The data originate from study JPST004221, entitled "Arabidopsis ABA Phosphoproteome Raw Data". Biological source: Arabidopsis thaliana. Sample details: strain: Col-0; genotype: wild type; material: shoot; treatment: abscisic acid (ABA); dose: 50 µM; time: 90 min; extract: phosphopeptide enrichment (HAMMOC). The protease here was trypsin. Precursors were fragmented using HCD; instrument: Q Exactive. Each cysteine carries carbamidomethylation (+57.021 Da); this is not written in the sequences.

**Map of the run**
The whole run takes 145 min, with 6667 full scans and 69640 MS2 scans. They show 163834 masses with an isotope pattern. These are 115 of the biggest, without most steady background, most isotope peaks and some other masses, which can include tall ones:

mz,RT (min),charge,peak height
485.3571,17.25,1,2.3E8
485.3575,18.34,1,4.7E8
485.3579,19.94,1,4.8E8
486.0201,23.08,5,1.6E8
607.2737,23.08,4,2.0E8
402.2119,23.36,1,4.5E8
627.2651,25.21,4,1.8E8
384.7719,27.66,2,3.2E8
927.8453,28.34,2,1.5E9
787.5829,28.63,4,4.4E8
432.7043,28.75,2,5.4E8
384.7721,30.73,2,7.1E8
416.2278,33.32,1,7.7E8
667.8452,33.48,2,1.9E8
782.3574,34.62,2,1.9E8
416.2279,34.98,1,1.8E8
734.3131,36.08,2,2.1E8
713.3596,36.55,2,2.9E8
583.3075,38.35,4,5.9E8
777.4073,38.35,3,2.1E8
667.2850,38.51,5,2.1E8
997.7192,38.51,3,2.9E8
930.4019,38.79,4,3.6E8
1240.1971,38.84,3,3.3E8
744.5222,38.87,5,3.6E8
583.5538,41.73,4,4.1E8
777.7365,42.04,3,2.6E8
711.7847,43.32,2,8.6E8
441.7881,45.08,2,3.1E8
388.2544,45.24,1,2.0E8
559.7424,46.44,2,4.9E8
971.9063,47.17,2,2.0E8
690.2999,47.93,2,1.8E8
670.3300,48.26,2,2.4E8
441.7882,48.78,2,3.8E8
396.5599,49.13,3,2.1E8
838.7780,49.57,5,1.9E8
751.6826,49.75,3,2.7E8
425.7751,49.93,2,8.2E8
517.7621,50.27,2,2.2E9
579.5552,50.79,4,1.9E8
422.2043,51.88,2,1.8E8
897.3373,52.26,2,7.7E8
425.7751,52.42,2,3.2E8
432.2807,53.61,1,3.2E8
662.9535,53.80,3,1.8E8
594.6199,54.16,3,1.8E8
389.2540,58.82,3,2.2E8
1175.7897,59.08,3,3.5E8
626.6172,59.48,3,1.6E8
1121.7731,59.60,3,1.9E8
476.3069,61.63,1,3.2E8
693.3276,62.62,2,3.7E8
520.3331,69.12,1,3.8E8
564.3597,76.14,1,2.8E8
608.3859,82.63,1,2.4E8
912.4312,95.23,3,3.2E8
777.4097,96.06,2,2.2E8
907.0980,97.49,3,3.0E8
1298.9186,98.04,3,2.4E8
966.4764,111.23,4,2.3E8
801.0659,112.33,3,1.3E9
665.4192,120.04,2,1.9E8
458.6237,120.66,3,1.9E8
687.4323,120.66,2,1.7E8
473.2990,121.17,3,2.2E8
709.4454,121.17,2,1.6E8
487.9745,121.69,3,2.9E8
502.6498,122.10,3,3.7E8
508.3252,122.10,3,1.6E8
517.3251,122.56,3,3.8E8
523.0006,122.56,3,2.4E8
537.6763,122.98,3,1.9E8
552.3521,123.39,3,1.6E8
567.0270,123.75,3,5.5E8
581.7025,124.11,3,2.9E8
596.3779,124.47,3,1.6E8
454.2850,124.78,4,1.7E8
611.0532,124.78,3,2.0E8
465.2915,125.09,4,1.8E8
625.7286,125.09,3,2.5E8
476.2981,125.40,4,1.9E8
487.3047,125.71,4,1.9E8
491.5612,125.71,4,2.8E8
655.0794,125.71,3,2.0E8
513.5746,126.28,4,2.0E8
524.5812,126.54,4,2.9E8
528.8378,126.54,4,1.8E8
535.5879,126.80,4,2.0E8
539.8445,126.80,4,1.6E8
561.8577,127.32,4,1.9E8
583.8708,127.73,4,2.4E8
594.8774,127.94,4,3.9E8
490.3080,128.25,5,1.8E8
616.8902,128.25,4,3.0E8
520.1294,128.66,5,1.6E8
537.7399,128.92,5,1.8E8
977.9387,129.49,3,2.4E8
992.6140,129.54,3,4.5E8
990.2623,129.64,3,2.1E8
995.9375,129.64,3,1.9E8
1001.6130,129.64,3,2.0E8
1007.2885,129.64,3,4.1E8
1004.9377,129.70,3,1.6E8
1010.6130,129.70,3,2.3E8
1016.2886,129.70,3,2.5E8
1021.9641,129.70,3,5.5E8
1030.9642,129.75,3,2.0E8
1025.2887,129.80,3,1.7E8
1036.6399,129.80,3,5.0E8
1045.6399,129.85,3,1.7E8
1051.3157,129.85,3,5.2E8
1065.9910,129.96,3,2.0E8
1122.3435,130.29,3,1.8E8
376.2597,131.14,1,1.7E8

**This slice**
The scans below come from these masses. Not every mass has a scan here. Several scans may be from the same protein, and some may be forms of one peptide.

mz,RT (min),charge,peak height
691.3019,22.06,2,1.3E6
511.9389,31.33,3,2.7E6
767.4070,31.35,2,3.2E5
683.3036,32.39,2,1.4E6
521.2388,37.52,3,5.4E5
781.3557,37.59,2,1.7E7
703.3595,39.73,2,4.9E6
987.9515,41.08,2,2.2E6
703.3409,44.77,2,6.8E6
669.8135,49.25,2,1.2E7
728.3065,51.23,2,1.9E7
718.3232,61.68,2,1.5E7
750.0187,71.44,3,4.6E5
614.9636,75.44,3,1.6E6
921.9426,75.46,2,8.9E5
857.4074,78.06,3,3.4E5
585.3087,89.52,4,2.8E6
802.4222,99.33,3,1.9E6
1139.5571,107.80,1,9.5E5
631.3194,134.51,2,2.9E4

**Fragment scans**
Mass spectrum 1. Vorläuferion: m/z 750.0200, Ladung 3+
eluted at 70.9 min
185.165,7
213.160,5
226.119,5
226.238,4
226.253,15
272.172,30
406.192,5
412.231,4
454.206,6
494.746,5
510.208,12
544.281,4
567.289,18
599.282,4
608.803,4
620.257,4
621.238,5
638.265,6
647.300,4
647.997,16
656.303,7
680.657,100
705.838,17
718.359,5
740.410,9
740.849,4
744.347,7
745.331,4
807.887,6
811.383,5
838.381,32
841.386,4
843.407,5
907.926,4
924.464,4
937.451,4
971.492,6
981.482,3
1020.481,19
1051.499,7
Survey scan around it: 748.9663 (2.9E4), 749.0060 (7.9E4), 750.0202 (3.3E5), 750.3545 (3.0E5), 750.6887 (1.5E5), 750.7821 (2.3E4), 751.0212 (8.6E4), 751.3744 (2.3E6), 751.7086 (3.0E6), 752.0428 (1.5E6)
Rank 1: STHQLPM[Oxidation]LGSENVSLQGT[Phospho]PR
ID confidence: 99%
Protein: hypothetical protein (At5g54850, A0A654GBI7)
Marked peaks:
272.17,y2
406.19,b7 2+
412.23,y4-H3PO4
454.21,b4
510.21,y4
567.29,b5
599.28,b11 2+
620.26,y5-H2O
621.24,y5-NH3
638.27,y5
647.30,b12-H2O 2+
656.30,b12 2+
705.84,b13 2+
740.41,y7-H3PO4
744.35,precursor-NH3 3+
811.38,b7
838.38,y7
841.39,y15 2+
924.46,b8
937.45,y8
981.48,b9
1051.50,y9

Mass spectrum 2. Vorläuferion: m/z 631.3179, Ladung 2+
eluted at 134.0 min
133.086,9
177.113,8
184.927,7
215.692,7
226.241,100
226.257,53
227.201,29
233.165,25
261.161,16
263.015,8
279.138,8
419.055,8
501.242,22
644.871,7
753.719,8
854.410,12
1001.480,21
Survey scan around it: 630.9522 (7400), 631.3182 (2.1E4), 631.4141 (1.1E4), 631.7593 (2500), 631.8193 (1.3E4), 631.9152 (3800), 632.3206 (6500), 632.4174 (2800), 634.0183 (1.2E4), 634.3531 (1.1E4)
Rank 1: unassigned

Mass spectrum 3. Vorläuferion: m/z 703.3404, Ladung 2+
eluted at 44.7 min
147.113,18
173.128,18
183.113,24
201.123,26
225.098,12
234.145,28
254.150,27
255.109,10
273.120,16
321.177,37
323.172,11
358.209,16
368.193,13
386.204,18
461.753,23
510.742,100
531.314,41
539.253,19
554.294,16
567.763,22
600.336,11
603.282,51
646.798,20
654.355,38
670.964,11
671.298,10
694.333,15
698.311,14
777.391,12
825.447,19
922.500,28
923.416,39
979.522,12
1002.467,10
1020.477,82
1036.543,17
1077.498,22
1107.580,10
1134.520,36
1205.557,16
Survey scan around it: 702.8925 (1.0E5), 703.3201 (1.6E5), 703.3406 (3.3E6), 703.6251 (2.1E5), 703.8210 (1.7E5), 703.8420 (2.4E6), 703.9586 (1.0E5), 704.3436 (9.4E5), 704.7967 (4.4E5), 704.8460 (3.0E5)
Rank 1: LSAGGPPQS[Phospho]PLSSK
ID confidence: 99%
Protein: Protein PHYTOCHROME-DEPENDENT LATE-FLOWERING (PHL, F4IDB2)
Marked peaks:
147.11,y1
173.13,a2
183.11,b2-H2O
201.12,b2
234.15,y2
254.15,b3-H2O
273.12,internal SAGG
321.18,y3
323.17,internal PPQ
358.21,a5
368.19,b5-H2O
386.20,b5
461.75,y9-H3PO4 2+
510.74,y9 2+
531.31,y5
539.25,y10 2+
554.29,y12-H3PO4 2+
567.76,y11 2+
600.34,y6-H3PO4
603.28,y12 2+
646.80,y13 2+
654.36,precursor-H3PO4 2+
694.33,precursor-H2O 2+
698.31,y6
777.39,b9-H3PO4
825.45,y8-H3PO4
922.50,y9-H3PO4
923.42,y8
979.52,y10-H3PO4
1002.47,y9-H2O
1020.48,y9
1036.54,y11-H3PO4
1077.50,y10
1107.58,y12-H3PO4
1134.52,y11
1205.56,y12

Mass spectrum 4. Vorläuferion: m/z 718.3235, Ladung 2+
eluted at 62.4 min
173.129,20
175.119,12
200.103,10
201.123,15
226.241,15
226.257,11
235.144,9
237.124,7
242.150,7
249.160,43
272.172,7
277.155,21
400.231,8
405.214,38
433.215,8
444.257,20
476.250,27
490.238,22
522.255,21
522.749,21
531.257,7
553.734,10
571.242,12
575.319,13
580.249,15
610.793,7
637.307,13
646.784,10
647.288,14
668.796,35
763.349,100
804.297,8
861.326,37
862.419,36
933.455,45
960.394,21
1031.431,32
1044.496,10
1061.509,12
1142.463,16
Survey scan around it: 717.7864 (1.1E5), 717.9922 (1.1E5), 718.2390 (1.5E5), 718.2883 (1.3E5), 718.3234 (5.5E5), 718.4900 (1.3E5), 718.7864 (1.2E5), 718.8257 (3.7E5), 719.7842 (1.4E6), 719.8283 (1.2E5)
Rank 1: YLQAVGS[Phospho]FGGGGSR
ID confidence: 99%
Protein: RING-type E3 ubiquitin transferase (AT9943_LOCUS14288, A0A7G2EW26)
Marked peaks:
175.12,y1
200.10,internal QA
242.15,internal LQ
249.16,a2
277.16,b2
405.21,b3
433.22,y5
476.25,b4
490.24,y6
531.26,y12-H3PO4 2+
571.24,y12-H2O 2+
575.32,b5
580.25,y12 2+
637.31,y7
763.35,y9-H3PO4
804.30,y8
861.33,y9
862.42,y10-H3PO4
933.46,y11-H3PO4
960.39,y10
1031.43,y11
1061.51,y12-H3PO4
1142.46,y12-NH3

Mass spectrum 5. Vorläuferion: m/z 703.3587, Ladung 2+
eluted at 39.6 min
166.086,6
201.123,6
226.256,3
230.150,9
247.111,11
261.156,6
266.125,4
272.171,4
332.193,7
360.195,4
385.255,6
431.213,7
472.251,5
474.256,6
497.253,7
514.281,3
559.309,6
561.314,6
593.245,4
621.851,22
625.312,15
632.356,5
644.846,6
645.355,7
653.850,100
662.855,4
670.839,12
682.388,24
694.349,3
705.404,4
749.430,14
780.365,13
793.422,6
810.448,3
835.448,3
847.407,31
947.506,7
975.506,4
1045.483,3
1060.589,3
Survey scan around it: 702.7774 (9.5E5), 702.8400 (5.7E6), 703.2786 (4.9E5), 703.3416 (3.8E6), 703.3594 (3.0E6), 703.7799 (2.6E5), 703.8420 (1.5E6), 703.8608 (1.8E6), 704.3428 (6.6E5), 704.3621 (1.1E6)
Rank 1: ISETKPPTS[Phospho]PLR
ID confidence: 80%
Next best: ISETKPPT[Phospho]SPLR (confidence 10%)
Positional isomers that this scan does not fully resolve.
Protein: Chaperone protein dnaJ 6 (ATJ6, Q9FL54)
Marked peaks, assuming the first:
201.12,b2
385.26,y3
431.21,b4
559.31,b5
694.35,precursor-H2O 2+
749.43,y7-H3PO4
847.41,y7
975.51,y8

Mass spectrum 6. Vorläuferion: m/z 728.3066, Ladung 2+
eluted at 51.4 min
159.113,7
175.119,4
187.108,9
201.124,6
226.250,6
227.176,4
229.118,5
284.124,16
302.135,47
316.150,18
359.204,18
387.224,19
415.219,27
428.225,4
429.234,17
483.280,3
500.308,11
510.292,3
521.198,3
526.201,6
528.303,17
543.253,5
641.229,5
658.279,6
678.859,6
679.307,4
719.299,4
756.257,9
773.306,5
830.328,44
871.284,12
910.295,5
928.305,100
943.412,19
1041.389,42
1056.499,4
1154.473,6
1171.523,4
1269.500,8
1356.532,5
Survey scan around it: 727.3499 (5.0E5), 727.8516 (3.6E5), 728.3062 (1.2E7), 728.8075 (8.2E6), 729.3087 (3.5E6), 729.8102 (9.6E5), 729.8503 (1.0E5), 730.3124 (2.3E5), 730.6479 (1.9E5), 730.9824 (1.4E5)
Rank 1: VSDLLGDDDS[Phospho]PSR
ID confidence: 98%
Protein: Ankyrin repeat family protein (At1g04780, Q8GXW8)
Marked peaks:
159.11,a2
175.12,y1
187.11,b2
201.12,internal DL-CO
227.18,internal LL
229.12,internal DL
284.12,b3-H2O
302.14,b3
316.15,internal SDL
359.20,y3
387.22,a4
415.22,b4
428.23,y4-H3PO4
429.23,internal SDLL
500.31,a5
510.29,b5-H2O
521.20,y9 2+
526.20,y4
528.30,b5
543.25,y5-H3PO4
641.23,y5
658.28,y6-H3PO4
719.30,precursor-H2O 2+
756.26,y6
773.31,y7-H3PO4
830.33,y8-H3PO4
871.28,y7
910.30,y8-H2O
928.31,y8
943.41,y9-H3PO4
1041.39,y9
1056.50,y10-H3PO4
1154.47,y10
1171.52,y11-H3PO4
1269.50,y11
1356.53,y12

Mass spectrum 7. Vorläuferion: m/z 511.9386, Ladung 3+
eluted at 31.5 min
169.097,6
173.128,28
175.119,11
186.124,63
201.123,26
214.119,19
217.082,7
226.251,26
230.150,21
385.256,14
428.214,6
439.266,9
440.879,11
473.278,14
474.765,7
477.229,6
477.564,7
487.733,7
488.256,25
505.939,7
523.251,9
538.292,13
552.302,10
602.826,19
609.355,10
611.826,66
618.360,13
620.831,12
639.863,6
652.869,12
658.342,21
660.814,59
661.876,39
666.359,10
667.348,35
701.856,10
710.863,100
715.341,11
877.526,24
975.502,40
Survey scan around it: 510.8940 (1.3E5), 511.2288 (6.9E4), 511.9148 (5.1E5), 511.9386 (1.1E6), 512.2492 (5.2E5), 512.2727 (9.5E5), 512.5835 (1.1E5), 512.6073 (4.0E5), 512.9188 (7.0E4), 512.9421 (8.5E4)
Rank 1: ISETKPPTS[Phospho]PLRK
ID confidence: 75%
Next best: ISETKPPT[Phospho]SPLRK (confidence 10%)
Positional isomers that this scan does not fully resolve.
Protein: Chaperone protein dnaJ 6 (ATJ6, Q9FL54)
Marked peaks, assuming the first:
173.13,a2
201.12,b2
217.08,internal SE
230.15,internal TK
439.27,y8-H3PO4 2+
488.26,y8 2+
505.94,precursor-H2O 3+
552.30,y9 2+
602.83,y10 2+
618.36,y11-H3PO4 2+
658.34,y11-H2O 2+
661.88,y12-H3PO4 2+
667.35,y11 2+
701.86,y12-H2O 2+
710.86,y12 2+
877.53,y8-H3PO4
975.50,y8

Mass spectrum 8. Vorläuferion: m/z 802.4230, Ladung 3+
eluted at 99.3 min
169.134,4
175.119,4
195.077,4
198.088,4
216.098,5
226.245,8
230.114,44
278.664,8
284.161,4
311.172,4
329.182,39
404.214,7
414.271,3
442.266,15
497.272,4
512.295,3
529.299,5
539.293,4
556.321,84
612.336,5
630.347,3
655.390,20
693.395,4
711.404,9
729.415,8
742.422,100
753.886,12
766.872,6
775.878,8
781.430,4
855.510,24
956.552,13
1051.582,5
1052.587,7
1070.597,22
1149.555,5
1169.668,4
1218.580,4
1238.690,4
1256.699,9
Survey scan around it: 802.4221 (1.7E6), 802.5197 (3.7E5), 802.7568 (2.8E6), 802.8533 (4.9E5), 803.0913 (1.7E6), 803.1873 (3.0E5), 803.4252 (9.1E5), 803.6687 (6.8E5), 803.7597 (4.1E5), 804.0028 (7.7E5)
Rank 1: TQVISTVGS[Phospho]PVSVNTISVPVNAR
ID confidence: 99%
Protein: Protein PHYTOCHROME-DEPENDENT LATE-FLOWERING (PHL, F4IDB2)
Marked peaks:
175.12,y1
198.09,internal NT-H2O
216.10,internal NT
230.11,b2
278.66,y5 2+
284.16,internal PVS
311.17,b3-H2O
329.18,b3
414.27,a4
442.27,b4
497.27,internal PVSVN
529.30,b5
539.29,y5-NH3
556.32,y5
612.34,b6-H2O
630.35,b6
655.39,y6
711.40,b7-H2O
729.42,b7
742.42,y7
855.51,y8
956.55,y9
1051.58,b11-H3PO4
1052.59,y10-H2O
1070.60,y10
1149.56,b11
1169.67,y11
1218.58,b12-H2O
1238.69,y12-H2O
1256.70,y12

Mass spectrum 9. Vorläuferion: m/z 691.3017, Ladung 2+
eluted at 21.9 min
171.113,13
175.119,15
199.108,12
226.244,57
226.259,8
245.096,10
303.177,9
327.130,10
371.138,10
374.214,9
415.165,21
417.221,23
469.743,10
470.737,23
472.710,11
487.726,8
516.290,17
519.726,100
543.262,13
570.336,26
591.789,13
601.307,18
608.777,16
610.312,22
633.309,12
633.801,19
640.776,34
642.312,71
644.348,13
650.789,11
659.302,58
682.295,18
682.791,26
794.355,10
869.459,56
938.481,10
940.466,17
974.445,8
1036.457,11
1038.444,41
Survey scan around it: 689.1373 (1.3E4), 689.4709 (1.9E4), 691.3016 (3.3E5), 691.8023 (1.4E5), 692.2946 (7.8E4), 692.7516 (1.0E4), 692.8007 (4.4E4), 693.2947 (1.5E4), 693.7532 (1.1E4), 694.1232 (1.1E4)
Rank 1: TPM[Oxidation]S[Phospho]PQQVNQR
ID confidence: 99%
Protein: Protein PHYTOCHROME-DEPENDENT LATE-FLOWERING (PHL, F4IDB2)
Marked peaks:
171.11,a2
175.12,y1
199.11,b2
245.10,internal PM[Oxidation]
303.18,y2
415.17,b4-H3PO4
417.22,y3
469.74,y8-H3PO4 2+
516.29,y4
543.26,y9-H3PO4 2+
591.79,y10-H3PO4 2+
608.78,y10-CH4SO 2+
640.78,y10 2+
642.31,precursor-H3PO4 2+
644.35,y5
659.30,precursor-CH4SO 2+
682.30,precursor-H2O 2+
682.79,precursor-NH3 2+
869.46,y7
938.48,y8-H3PO4
1036.46,y8

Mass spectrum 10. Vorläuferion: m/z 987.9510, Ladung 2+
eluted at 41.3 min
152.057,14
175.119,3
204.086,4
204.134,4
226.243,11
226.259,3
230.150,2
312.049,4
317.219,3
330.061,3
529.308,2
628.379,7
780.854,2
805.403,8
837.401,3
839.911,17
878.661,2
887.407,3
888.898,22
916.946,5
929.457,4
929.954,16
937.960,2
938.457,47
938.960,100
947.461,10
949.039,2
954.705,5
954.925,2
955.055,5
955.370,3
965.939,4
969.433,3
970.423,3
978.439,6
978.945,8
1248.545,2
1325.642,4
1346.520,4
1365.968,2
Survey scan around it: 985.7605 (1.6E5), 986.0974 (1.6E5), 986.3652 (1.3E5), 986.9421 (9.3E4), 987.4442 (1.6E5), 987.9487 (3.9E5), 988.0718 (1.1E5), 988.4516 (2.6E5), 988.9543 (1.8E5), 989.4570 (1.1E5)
Rank 1: TPS[Phospho]QRPSTSSSSGGFNIGK
ID confidence: 70%
Protein: Ankyrin repeat family protein (At1g04780, Q8GXW8), if the peptide is right
Marked peaks:
204.13,y2
317.22,y3
780.85,b16-H3PO4 2+
805.40,y16 2+
837.40,b17-H3PO4 2+
839.91,y17-H3PO4 2+
888.90,y17 2+
938.96,precursor-H3PO4 2+
978.95,precursor-H2O 2+
1325.64,y14

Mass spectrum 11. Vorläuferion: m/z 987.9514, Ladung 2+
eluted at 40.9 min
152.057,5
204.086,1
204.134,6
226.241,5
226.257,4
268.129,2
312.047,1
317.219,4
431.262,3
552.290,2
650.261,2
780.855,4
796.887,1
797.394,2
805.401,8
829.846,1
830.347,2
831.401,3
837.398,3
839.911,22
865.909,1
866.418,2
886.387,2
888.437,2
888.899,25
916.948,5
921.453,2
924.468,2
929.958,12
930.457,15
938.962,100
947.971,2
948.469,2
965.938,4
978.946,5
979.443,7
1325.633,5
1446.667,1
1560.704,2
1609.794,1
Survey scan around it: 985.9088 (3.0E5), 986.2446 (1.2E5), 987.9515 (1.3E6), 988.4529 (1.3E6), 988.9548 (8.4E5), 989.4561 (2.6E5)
Rank 1: TPS[Phospho]QRPSTSSSSGGFNIGK
ID confidence: 99%
Protein: Ankyrin repeat family protein (At1g04780, Q8GXW8)
Marked peaks:
204.13,y2
268.13,b3-H3PO4
317.22,y3
431.26,y4
552.29,b5-H3PO4
650.26,b5
780.86,b16-H3PO4 2+
796.89,y16-NH3 2+
797.39,y16-NH3 2+ isotope
805.40,y16 2+
829.85,b16 2+
830.35,b16 2+ isotope
837.40,b17-H3PO4 2+
839.91,y17-H3PO4 2+
865.91,b18-H3PO4 2+
866.42,b18-H3PO4 2+ isotope
886.39,b17 2+
888.44,y18-H3PO4 2+
888.90,y17 2+
938.96,precursor-H3PO4 2+
978.95,precursor-H2O 2+
979.44,precursor-NH3 2+
1325.63,y14
1446.67,b15-H3PO4
1560.70,b16-H3PO4
1609.79,y16

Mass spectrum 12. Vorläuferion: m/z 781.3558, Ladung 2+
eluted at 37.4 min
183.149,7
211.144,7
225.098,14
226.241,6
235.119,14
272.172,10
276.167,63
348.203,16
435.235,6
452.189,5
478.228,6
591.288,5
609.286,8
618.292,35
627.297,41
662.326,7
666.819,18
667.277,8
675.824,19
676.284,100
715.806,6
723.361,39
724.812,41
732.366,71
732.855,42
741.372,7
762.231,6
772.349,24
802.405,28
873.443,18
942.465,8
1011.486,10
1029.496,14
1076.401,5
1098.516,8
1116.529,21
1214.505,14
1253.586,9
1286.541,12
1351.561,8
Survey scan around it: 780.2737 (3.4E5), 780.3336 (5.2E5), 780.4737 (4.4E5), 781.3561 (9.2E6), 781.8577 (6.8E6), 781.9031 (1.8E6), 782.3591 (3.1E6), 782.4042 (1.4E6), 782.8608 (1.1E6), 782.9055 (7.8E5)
Rank 1: IPHSSS[Phospho]APNLSDTR
ID confidence: 90%
Next best: IPHSS[Phospho]SAPNLSDTR (confidence 10%)
Positional isomers that this scan does not fully resolve.
Protein: RING-type E3 ubiquitin transferase (AT9943_LOCUS14288, A0A7G2EW26)
Marked peaks, assuming the first:
183.15,a2
211.14,b2
225.10,internal HS
235.12,internal PH
276.17,y2
348.20,b3
435.24,b4
478.23,y4
591.29,b6-H3PO4
627.30,y12-H3PO4 2+
662.33,b7-H3PO4
667.28,y12-H2O 2+
675.82,y13-H3PO4 2+
676.28,y12 2+
715.81,y13-H2O 2+
724.81,y13 2+
732.37,precursor-H3PO4 2+
772.35,precursor-H2O 2+
802.41,y7
873.44,y8
942.47,y9-H3PO4
1029.50,y10-H3PO4
1116.53,y11-H3PO4
1214.51,y11
1253.59,y12-H3PO4
1286.54,b12
1351.56,y12

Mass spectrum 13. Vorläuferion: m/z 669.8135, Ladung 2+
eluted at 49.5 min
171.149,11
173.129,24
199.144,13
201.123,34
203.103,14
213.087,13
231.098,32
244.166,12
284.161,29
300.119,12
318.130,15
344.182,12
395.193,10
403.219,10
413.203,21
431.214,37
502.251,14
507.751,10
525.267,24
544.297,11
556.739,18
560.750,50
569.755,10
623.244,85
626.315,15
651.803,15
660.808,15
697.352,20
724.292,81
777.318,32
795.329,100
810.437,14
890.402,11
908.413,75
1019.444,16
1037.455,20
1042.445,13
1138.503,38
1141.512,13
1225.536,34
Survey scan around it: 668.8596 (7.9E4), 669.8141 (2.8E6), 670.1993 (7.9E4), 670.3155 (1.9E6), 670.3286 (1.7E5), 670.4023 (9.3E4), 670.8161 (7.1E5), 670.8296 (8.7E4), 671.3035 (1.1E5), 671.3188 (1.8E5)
Rank 1: ISTELATPDS[Phospho]PK
ID confidence: 99%
Protein: Protein PHYTOCHROME-DEPENDENT LATE-FLOWERING (PHL, F4IDB2)
Marked peaks:
173.13,a2
201.12,b2
203.10,internal TE-CO
213.09,internal PD
231.10,internal TE
244.17,y2
284.16,b3-H2O
300.12,internal STE-H2O
318.13,internal STE
344.18,internal TEL
403.22,a4
413.20,b4-H2O
431.21,b4
525.27,y5-H3PO4
544.30,b5
560.75,y10-H2O 2+
569.76,y10 2+
623.24,y5
626.32,y6-H3PO4
660.81,precursor-H2O 2+
697.35,y7-H3PO4
724.29,y6
777.32,y7-H2O
795.33,y7
810.44,y8-H3PO4
890.40,y8-H2O
908.41,y8
1019.44,y9-H2O
1037.46,y9
1138.50,y10
1225.54,y11

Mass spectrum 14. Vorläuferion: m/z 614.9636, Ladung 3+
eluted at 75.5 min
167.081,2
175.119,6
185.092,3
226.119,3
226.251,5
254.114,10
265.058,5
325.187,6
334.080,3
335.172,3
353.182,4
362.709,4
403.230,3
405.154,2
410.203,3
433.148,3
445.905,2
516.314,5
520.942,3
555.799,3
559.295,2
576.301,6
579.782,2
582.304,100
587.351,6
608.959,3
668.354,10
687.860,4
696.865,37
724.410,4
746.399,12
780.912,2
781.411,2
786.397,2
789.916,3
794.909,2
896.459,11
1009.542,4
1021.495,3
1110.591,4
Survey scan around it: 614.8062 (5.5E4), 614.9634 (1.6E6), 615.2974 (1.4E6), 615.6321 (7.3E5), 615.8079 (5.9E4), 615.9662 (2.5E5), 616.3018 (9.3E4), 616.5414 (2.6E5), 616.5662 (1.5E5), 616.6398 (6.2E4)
Rank 1: S[Phospho]PSVGPQTLGDHAILDR
ID confidence: 95%
Protein: Protein PHYTOCHROME-DEPENDENT LATE-FLOWERING (PHL, F4IDB2)
Marked peaks:
167.08,b2-H3PO4
175.12,y1
185.09,internal PS
226.12,internal PQ
254.11,b3-H3PO4
265.06,b2
334.08,b3-H2O
353.18,b4-H3PO4
362.71,y6 2+
403.23,y3
410.20,b5-H3PO4
433.15,b4-H2O
516.31,y4
555.80,y10 2+
559.30,y16 3+
579.78,b12-H3PO4 2+
582.30,precursor-H3PO4 3+
587.35,y5
608.96,precursor-H2O 3+
668.35,y12 2+
687.86,y13-H2O 2+
696.87,y13 2+
724.41,y6
746.40,y14 2+
780.91,y15-H2O 2+
781.41,y15-H2O 2+ isotope
789.92,y15 2+
896.46,y8
1009.54,y9
1021.50,b11-H3PO4
1110.59,y10

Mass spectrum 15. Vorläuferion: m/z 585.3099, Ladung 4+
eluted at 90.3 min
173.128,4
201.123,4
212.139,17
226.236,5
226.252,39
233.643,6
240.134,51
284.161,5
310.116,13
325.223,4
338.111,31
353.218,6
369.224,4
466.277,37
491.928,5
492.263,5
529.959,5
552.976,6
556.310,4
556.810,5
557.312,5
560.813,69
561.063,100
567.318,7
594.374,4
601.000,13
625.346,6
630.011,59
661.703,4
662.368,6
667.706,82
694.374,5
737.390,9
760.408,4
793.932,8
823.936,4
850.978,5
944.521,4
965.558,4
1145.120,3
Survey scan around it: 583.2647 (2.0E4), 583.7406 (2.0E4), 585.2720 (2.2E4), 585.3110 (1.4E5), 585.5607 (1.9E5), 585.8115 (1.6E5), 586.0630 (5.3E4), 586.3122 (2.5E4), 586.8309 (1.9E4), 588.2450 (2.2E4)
Rank 1: none found

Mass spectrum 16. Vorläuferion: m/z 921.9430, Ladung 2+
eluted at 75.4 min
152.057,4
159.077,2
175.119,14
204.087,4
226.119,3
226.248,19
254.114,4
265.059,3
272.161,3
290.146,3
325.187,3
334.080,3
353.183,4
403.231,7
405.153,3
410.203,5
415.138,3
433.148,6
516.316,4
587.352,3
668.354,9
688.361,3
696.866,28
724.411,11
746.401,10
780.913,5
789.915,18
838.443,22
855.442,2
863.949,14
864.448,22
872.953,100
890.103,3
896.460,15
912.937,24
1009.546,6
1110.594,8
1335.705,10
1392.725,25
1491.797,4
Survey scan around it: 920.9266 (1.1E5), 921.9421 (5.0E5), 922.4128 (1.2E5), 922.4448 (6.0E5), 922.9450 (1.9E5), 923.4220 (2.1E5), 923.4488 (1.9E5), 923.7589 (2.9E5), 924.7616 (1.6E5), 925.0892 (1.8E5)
The same neutral mass as scan 14, in a different charge state and at about the same time. Recurring here: scan 14's y6, y8, y9, y10, y12 2+, y13 2+, y14 2+ and y15 2+.
Rank 1: S[Phospho]PSVGPQTLGDHAILDR
ID confidence: 99%
Protein: Protein PHYTOCHROME-DEPENDENT LATE-FLOWERING (PHL, F4IDB2)
Marked peaks:
175.12,y1
226.12,internal PQ
254.11,b3-H3PO4
265.06,b2
272.16,internal TLG
290.15,y2
334.08,b3-H2O
353.18,b4-H3PO4
403.23,y3
410.20,b5-H3PO4
433.15,b4-H2O
516.32,y4
587.35,y5
668.35,y12 2+
696.87,y13 2+
724.41,y6
746.40,y14 2+
780.91,y15-H2O 2+
789.92,y15 2+
838.44,y16 2+
872.95,precursor-H3PO4 2+
896.46,y8
912.94,precursor-H2O 2+
1009.55,y9
1110.59,y10
1335.71,y12
1392.73,y13
1491.80,y14

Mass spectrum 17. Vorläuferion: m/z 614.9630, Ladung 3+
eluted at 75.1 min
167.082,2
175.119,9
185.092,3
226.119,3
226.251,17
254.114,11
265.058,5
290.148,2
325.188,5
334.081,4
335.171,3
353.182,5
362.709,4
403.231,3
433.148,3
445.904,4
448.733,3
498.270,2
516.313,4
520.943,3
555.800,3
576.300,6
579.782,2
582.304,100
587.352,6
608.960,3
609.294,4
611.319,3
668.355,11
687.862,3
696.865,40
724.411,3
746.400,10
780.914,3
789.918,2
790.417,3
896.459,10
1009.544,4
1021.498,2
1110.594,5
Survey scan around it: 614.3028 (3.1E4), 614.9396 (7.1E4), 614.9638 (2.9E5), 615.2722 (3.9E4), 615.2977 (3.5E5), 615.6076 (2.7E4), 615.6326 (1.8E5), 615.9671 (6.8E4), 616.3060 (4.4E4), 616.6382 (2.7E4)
Same precursor as scan 14 and at about the same time. Shared peaks include scan 14's y8, y9, y10, y10 2+, y12 2+, y13 2+, y14 2+ and y15 2+.
Rank 1: S[Phospho]PSVGPQTLGDHAILDR
ID confidence: 95%
Protein: Protein PHYTOCHROME-DEPENDENT LATE-FLOWERING (PHL, F4IDB2)
Marked peaks:
167.08,b2-H3PO4
175.12,y1
185.09,internal PS
226.12,internal PQ
254.11,b3-H3PO4
265.06,b2
290.15,y2
334.08,b3-H2O
353.18,b4-H3PO4
362.71,y6 2+
403.23,y3
433.15,b4-H2O
448.73,y8 2+
516.31,y4
555.80,y10 2+
579.78,b12-H3PO4 2+
582.30,precursor-H3PO4 3+
587.35,y5
608.96,precursor-H2O 3+
609.29,precursor-NH3 3+
611.32,y11-NH3 2+
668.36,y12 2+
687.86,y13-H2O 2+
696.87,y13 2+
724.41,y6
746.40,y14 2+
780.91,y15-H2O 2+
789.92,y15 2+
790.42,y15 2+ isotope
896.46,y8
1009.54,y9
1021.50,b11-H3PO4
1110.59,y10

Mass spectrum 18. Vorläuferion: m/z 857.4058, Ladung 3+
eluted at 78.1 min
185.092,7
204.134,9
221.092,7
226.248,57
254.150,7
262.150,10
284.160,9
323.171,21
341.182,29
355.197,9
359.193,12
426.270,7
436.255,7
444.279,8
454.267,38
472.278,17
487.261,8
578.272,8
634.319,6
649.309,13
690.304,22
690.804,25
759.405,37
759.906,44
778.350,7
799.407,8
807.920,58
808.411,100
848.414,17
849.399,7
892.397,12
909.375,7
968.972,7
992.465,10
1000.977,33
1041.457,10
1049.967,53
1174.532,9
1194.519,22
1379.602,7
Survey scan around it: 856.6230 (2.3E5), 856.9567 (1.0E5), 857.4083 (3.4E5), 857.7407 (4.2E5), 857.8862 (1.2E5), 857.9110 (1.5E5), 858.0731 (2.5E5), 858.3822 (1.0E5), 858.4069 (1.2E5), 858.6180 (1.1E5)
Rank 1: AVTSIPAIGATQS[Phospho]VGSSANEAM[Oxidation]QQR
ID confidence: 65%
Next best: AVTSIPAIGAT[Phospho]QSVGSSANEAM[Oxidation]QQR (confidence 20%)
Positional isomers that this scan does not fully resolve.
Protein: Protein PHYTOCHROME-DEPENDENT LATE-FLOWERING (PHL, F4IDB2)
Marked peaks, assuming the first:
254.15,b3-H2O
341.18,b4-H2O
359.19,b4
444.28,a5
454.27,b5-H2O
472.28,b5
578.27,y4
649.31,y5
778.35,y6
892.40,y7
909.38,y17 2+
1000.98,y20-H3PO4 2+
1041.46,y20-NH3 2+
1049.97,y20 2+
1194.52,y11

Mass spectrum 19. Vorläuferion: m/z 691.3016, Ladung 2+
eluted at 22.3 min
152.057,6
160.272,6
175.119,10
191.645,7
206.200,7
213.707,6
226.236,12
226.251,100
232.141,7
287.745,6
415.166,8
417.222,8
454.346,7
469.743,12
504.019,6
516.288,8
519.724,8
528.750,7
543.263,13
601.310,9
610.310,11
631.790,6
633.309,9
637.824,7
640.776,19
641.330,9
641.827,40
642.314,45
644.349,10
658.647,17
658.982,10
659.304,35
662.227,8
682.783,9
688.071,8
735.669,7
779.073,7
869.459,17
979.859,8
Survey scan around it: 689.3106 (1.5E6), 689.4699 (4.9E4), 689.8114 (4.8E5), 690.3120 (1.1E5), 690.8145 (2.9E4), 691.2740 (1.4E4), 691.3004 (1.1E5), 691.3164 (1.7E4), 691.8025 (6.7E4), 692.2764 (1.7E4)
Same precursor as scan 9 and at about the same time. Recurring here: that scan's y1, y3, y4, y5, y7 and y10 2+.
Rank 1: TPM[Oxidation]S[Phospho]PQQVNQR
ID confidence: 99%
Protein: Protein PHYTOCHROME-DEPENDENT LATE-FLOWERING (PHL, F4IDB2)
Marked peaks:
175.12,y1
415.17,b4-H3PO4
417.22,y3
469.74,y8-H3PO4 2+
516.29,y4
543.26,y9-H3PO4 2+
640.78,y10 2+
642.31,precursor-H3PO4 2+
644.35,y5
659.30,precursor-CH4SO 2+
682.78,precursor-NH3 2+
869.46,y7

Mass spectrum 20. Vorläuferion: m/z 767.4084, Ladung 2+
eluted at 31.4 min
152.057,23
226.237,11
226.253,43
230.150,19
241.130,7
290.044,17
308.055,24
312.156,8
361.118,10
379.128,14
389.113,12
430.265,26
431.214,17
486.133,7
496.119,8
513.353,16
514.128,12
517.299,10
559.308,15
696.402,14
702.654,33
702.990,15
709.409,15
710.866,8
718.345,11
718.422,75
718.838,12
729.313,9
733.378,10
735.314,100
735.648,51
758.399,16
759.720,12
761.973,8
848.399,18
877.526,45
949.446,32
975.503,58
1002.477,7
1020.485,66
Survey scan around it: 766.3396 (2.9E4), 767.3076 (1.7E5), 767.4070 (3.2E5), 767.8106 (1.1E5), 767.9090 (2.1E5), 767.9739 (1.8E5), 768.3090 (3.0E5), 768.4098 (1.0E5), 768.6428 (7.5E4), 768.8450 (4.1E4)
Rank 1: ISETKPPTS[Phospho]PLRK
ID confidence: 80%
Next best: ISETKPPT[Phospho]SPLRK (confidence 10%)
Positional isomers that this scan does not fully resolve.
Protein: Chaperone protein dnaJ 6 (ATJ6, Q9FL54)
Marked peaks, assuming the first:
312.16,b3-H2O
431.21,b4
513.35,y4
559.31,b5
710.87,y12 2+
718.42,precursor-H3PO4 2+
758.40,precursor-H2O 2+
877.53,y8-H3PO4
975.50,y8

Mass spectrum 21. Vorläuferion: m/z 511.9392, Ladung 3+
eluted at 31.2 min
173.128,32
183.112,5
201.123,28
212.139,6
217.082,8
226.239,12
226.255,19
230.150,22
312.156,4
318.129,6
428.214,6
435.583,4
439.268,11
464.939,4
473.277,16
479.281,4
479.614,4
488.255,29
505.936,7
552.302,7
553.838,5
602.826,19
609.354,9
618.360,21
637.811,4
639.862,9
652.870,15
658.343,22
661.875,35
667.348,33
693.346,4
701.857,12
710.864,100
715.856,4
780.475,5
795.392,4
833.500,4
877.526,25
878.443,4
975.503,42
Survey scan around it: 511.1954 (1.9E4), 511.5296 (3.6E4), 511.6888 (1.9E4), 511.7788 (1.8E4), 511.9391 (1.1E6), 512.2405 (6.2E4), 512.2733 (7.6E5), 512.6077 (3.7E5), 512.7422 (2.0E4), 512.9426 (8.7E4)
Rank 1: ISETKPPTS[Phospho]PLRK
ID confidence: 90%
Next best: ISETKPPT[Phospho]SPLRK (confidence 10%)
Positional isomers that this scan does not fully resolve.
Protein: Chaperone protein dnaJ 6 (ATJ6, Q9FL54)
Marked peaks, assuming the first:
173.13,a2
183.11,b2-H2O
201.12,b2
212.14,internal TK-H2O
217.08,internal SE
230.15,internal TK
312.16,b3-H2O
318.13,internal SET
439.27,y8-H3PO4 2+
479.28,precursor-H3PO4 3+
479.61,precursor-H3PO4 3+ isotope
488.26,y8 2+
505.94,precursor-H2O 3+
552.30,y9 2+
553.84,y10-H3PO4 2+
602.83,y10 2+
618.36,y11-H3PO4 2+
658.34,y11-H2O 2+
661.88,y12-H3PO4 2+
667.35,y11 2+
701.86,y12-H2O 2+
710.86,y12 2+
780.48,y7-H3PO4
877.53,y8-H3PO4
878.44,y7
975.50,y8

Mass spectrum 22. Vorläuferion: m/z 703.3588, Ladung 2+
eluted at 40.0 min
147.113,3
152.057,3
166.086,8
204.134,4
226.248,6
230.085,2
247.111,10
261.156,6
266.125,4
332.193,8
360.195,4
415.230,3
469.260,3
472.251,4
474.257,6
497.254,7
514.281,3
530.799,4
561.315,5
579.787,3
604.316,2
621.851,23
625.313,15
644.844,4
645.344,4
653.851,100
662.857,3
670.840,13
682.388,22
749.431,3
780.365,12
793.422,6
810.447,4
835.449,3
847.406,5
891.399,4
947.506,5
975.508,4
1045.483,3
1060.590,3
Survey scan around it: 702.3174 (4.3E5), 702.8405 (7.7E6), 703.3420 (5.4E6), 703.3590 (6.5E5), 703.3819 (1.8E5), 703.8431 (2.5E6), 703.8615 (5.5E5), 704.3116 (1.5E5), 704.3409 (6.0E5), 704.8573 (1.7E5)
Rank 1: ISETKPPTS[Phospho]PLR
ID confidence: 50%
Next best: ISETKPPT[Phospho]SPLR (confidence 10%)
Positional isomers that this scan does not fully resolve.
Protein: Chaperone protein dnaJ 6 (ATJ6, Q9FL54), if the peptide is right
Marked peaks, assuming the first:
749.43,y7-H3PO4
847.41,y7
975.51,y8

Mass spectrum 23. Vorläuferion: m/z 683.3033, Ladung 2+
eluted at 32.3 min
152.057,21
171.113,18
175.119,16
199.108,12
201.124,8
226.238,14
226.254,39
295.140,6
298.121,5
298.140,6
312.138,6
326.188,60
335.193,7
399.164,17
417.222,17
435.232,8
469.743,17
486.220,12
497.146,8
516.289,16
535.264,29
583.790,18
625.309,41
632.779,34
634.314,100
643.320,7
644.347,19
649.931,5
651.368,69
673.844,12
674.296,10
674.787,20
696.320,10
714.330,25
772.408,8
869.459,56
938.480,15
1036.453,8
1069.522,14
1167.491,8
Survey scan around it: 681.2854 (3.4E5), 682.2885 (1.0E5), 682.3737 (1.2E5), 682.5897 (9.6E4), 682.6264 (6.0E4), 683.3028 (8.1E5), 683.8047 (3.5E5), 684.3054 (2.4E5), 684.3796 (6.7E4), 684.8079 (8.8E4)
Relative to scan 19, this peptide measures about 16.00 Da lighter. Recurring here: scan 19's y1, y3, y4, y5 and y7. Shifted by that mass, divided by the ion's charge: scan 19's y10 2+ to 632.78.
Rank 1: TPMS[Phospho]PQQVNQR
ID confidence: 99%
Protein: Protein PHYTOCHROME-DEPENDENT LATE-FLOWERING (PHL, F4IDB2)
Marked peaks:
171.11,a2
175.12,y1
199.11,b2
312.14,b3-H2O
417.22,y3
435.23,y7 2+
469.74,y8-H3PO4 2+
497.15,b4
516.29,y4
535.26,y9-H3PO4 2+
583.79,y10-H3PO4 2+
632.78,y10 2+
634.31,precursor-H3PO4 2+
644.35,y5
674.30,precursor-H2O 2+
674.79,precursor-NH3 2+
772.41,y6
869.46,y7
938.48,y8-H3PO4
1036.45,y8
1069.52,y9-H3PO4
1167.49,y9

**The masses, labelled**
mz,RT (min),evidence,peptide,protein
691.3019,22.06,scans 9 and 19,TPM[Oxidation]S[Phospho]PQQVNQR,PHL
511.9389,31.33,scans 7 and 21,ISETKPPTS[Phospho]PLRK (site uncertain),ATJ6
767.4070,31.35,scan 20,ISETKPPTS[Phospho]PLRK (site uncertain),ATJ6
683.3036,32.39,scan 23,TPMS[Phospho]PQQVNQR,PHL
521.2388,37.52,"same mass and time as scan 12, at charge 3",IPHSSS[Phospho]APNLSDTR (site uncertain),RING-type E3 ubiquitin transferase (A0A7G2EW26)
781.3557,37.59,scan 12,IPHSSS[Phospho]APNLSDTR (site uncertain),RING-type E3 ubiquitin transferase (A0A7G2EW26)
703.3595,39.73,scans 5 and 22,ISETKPPTS[Phospho]PLR (site uncertain),ATJ6
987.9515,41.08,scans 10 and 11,TPS[Phospho]QRPSTSSSSGGFNIGK,Ankyrin repeat family protein (Q8GXW8)
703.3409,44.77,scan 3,LSAGGPPQS[Phospho]PLSSK,PHL
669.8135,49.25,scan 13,ISTELATPDS[Phospho]PK,PHL
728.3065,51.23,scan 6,VSDLLGDDDS[Phospho]PSR,Ankyrin repeat family protein (Q8GXW8)
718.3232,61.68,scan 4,YLQAVGS[Phospho]FGGGGSR,RING-type E3 ubiquitin transferase (A0A7G2EW26)
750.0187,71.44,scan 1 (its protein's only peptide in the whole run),STHQLPM[Oxidation]LGSENVSLQGT[Phospho]PR,hypothetical protein (A0A654GBI7) (rests on one peptide)
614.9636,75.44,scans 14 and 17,S[Phospho]PSVGPQTLGDHAILDR,PHL
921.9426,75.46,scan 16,S[Phospho]PSVGPQTLGDHAILDR,PHL
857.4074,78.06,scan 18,AVTSIPAIGATQS[Phospho]VGSSANEAM[Oxidation]QQR (site uncertain),PHL
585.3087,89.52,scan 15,unlabelled,-
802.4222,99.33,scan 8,TQVISTVGS[Phospho]PVSVNTISVPVNAR,PHL
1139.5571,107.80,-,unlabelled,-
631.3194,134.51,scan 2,unlabelled,-

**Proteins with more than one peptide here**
- Scans 3, 8, 9, 13, 14, 16, 17, 18, 19 and 23: 6 peptides of Protein PHYTOCHROME-DEPENDENT LATE-FLOWERING (PHL, F4IDB2). These scans cover residues 18-29, 539-552, 576-600, 618-657 and 1256-1266 of its 1325 residues.
- Scans 4 and 12: 2 peptides of RING-type E3 ubiquitin transferase (AT9943_LOCUS14288, A0A7G2EW26). These scans cover residues 391-404 and 521-534 of its 812 residues.
- Scans 5, 7, 20 and 21: 2 peptides of Chaperone protein dnaJ 6 (ATJ6, Q9FL54). These scans cover residues 198-210 of its 284 residues. Scan 22 may belong here too.
- Scans 6 and 11: 2 peptides of Ankyrin repeat family protein (At1g04780, Q8GXW8). These scans cover residues 426-438 and 605-623 of its 664 residues. Scan 10 may belong here too.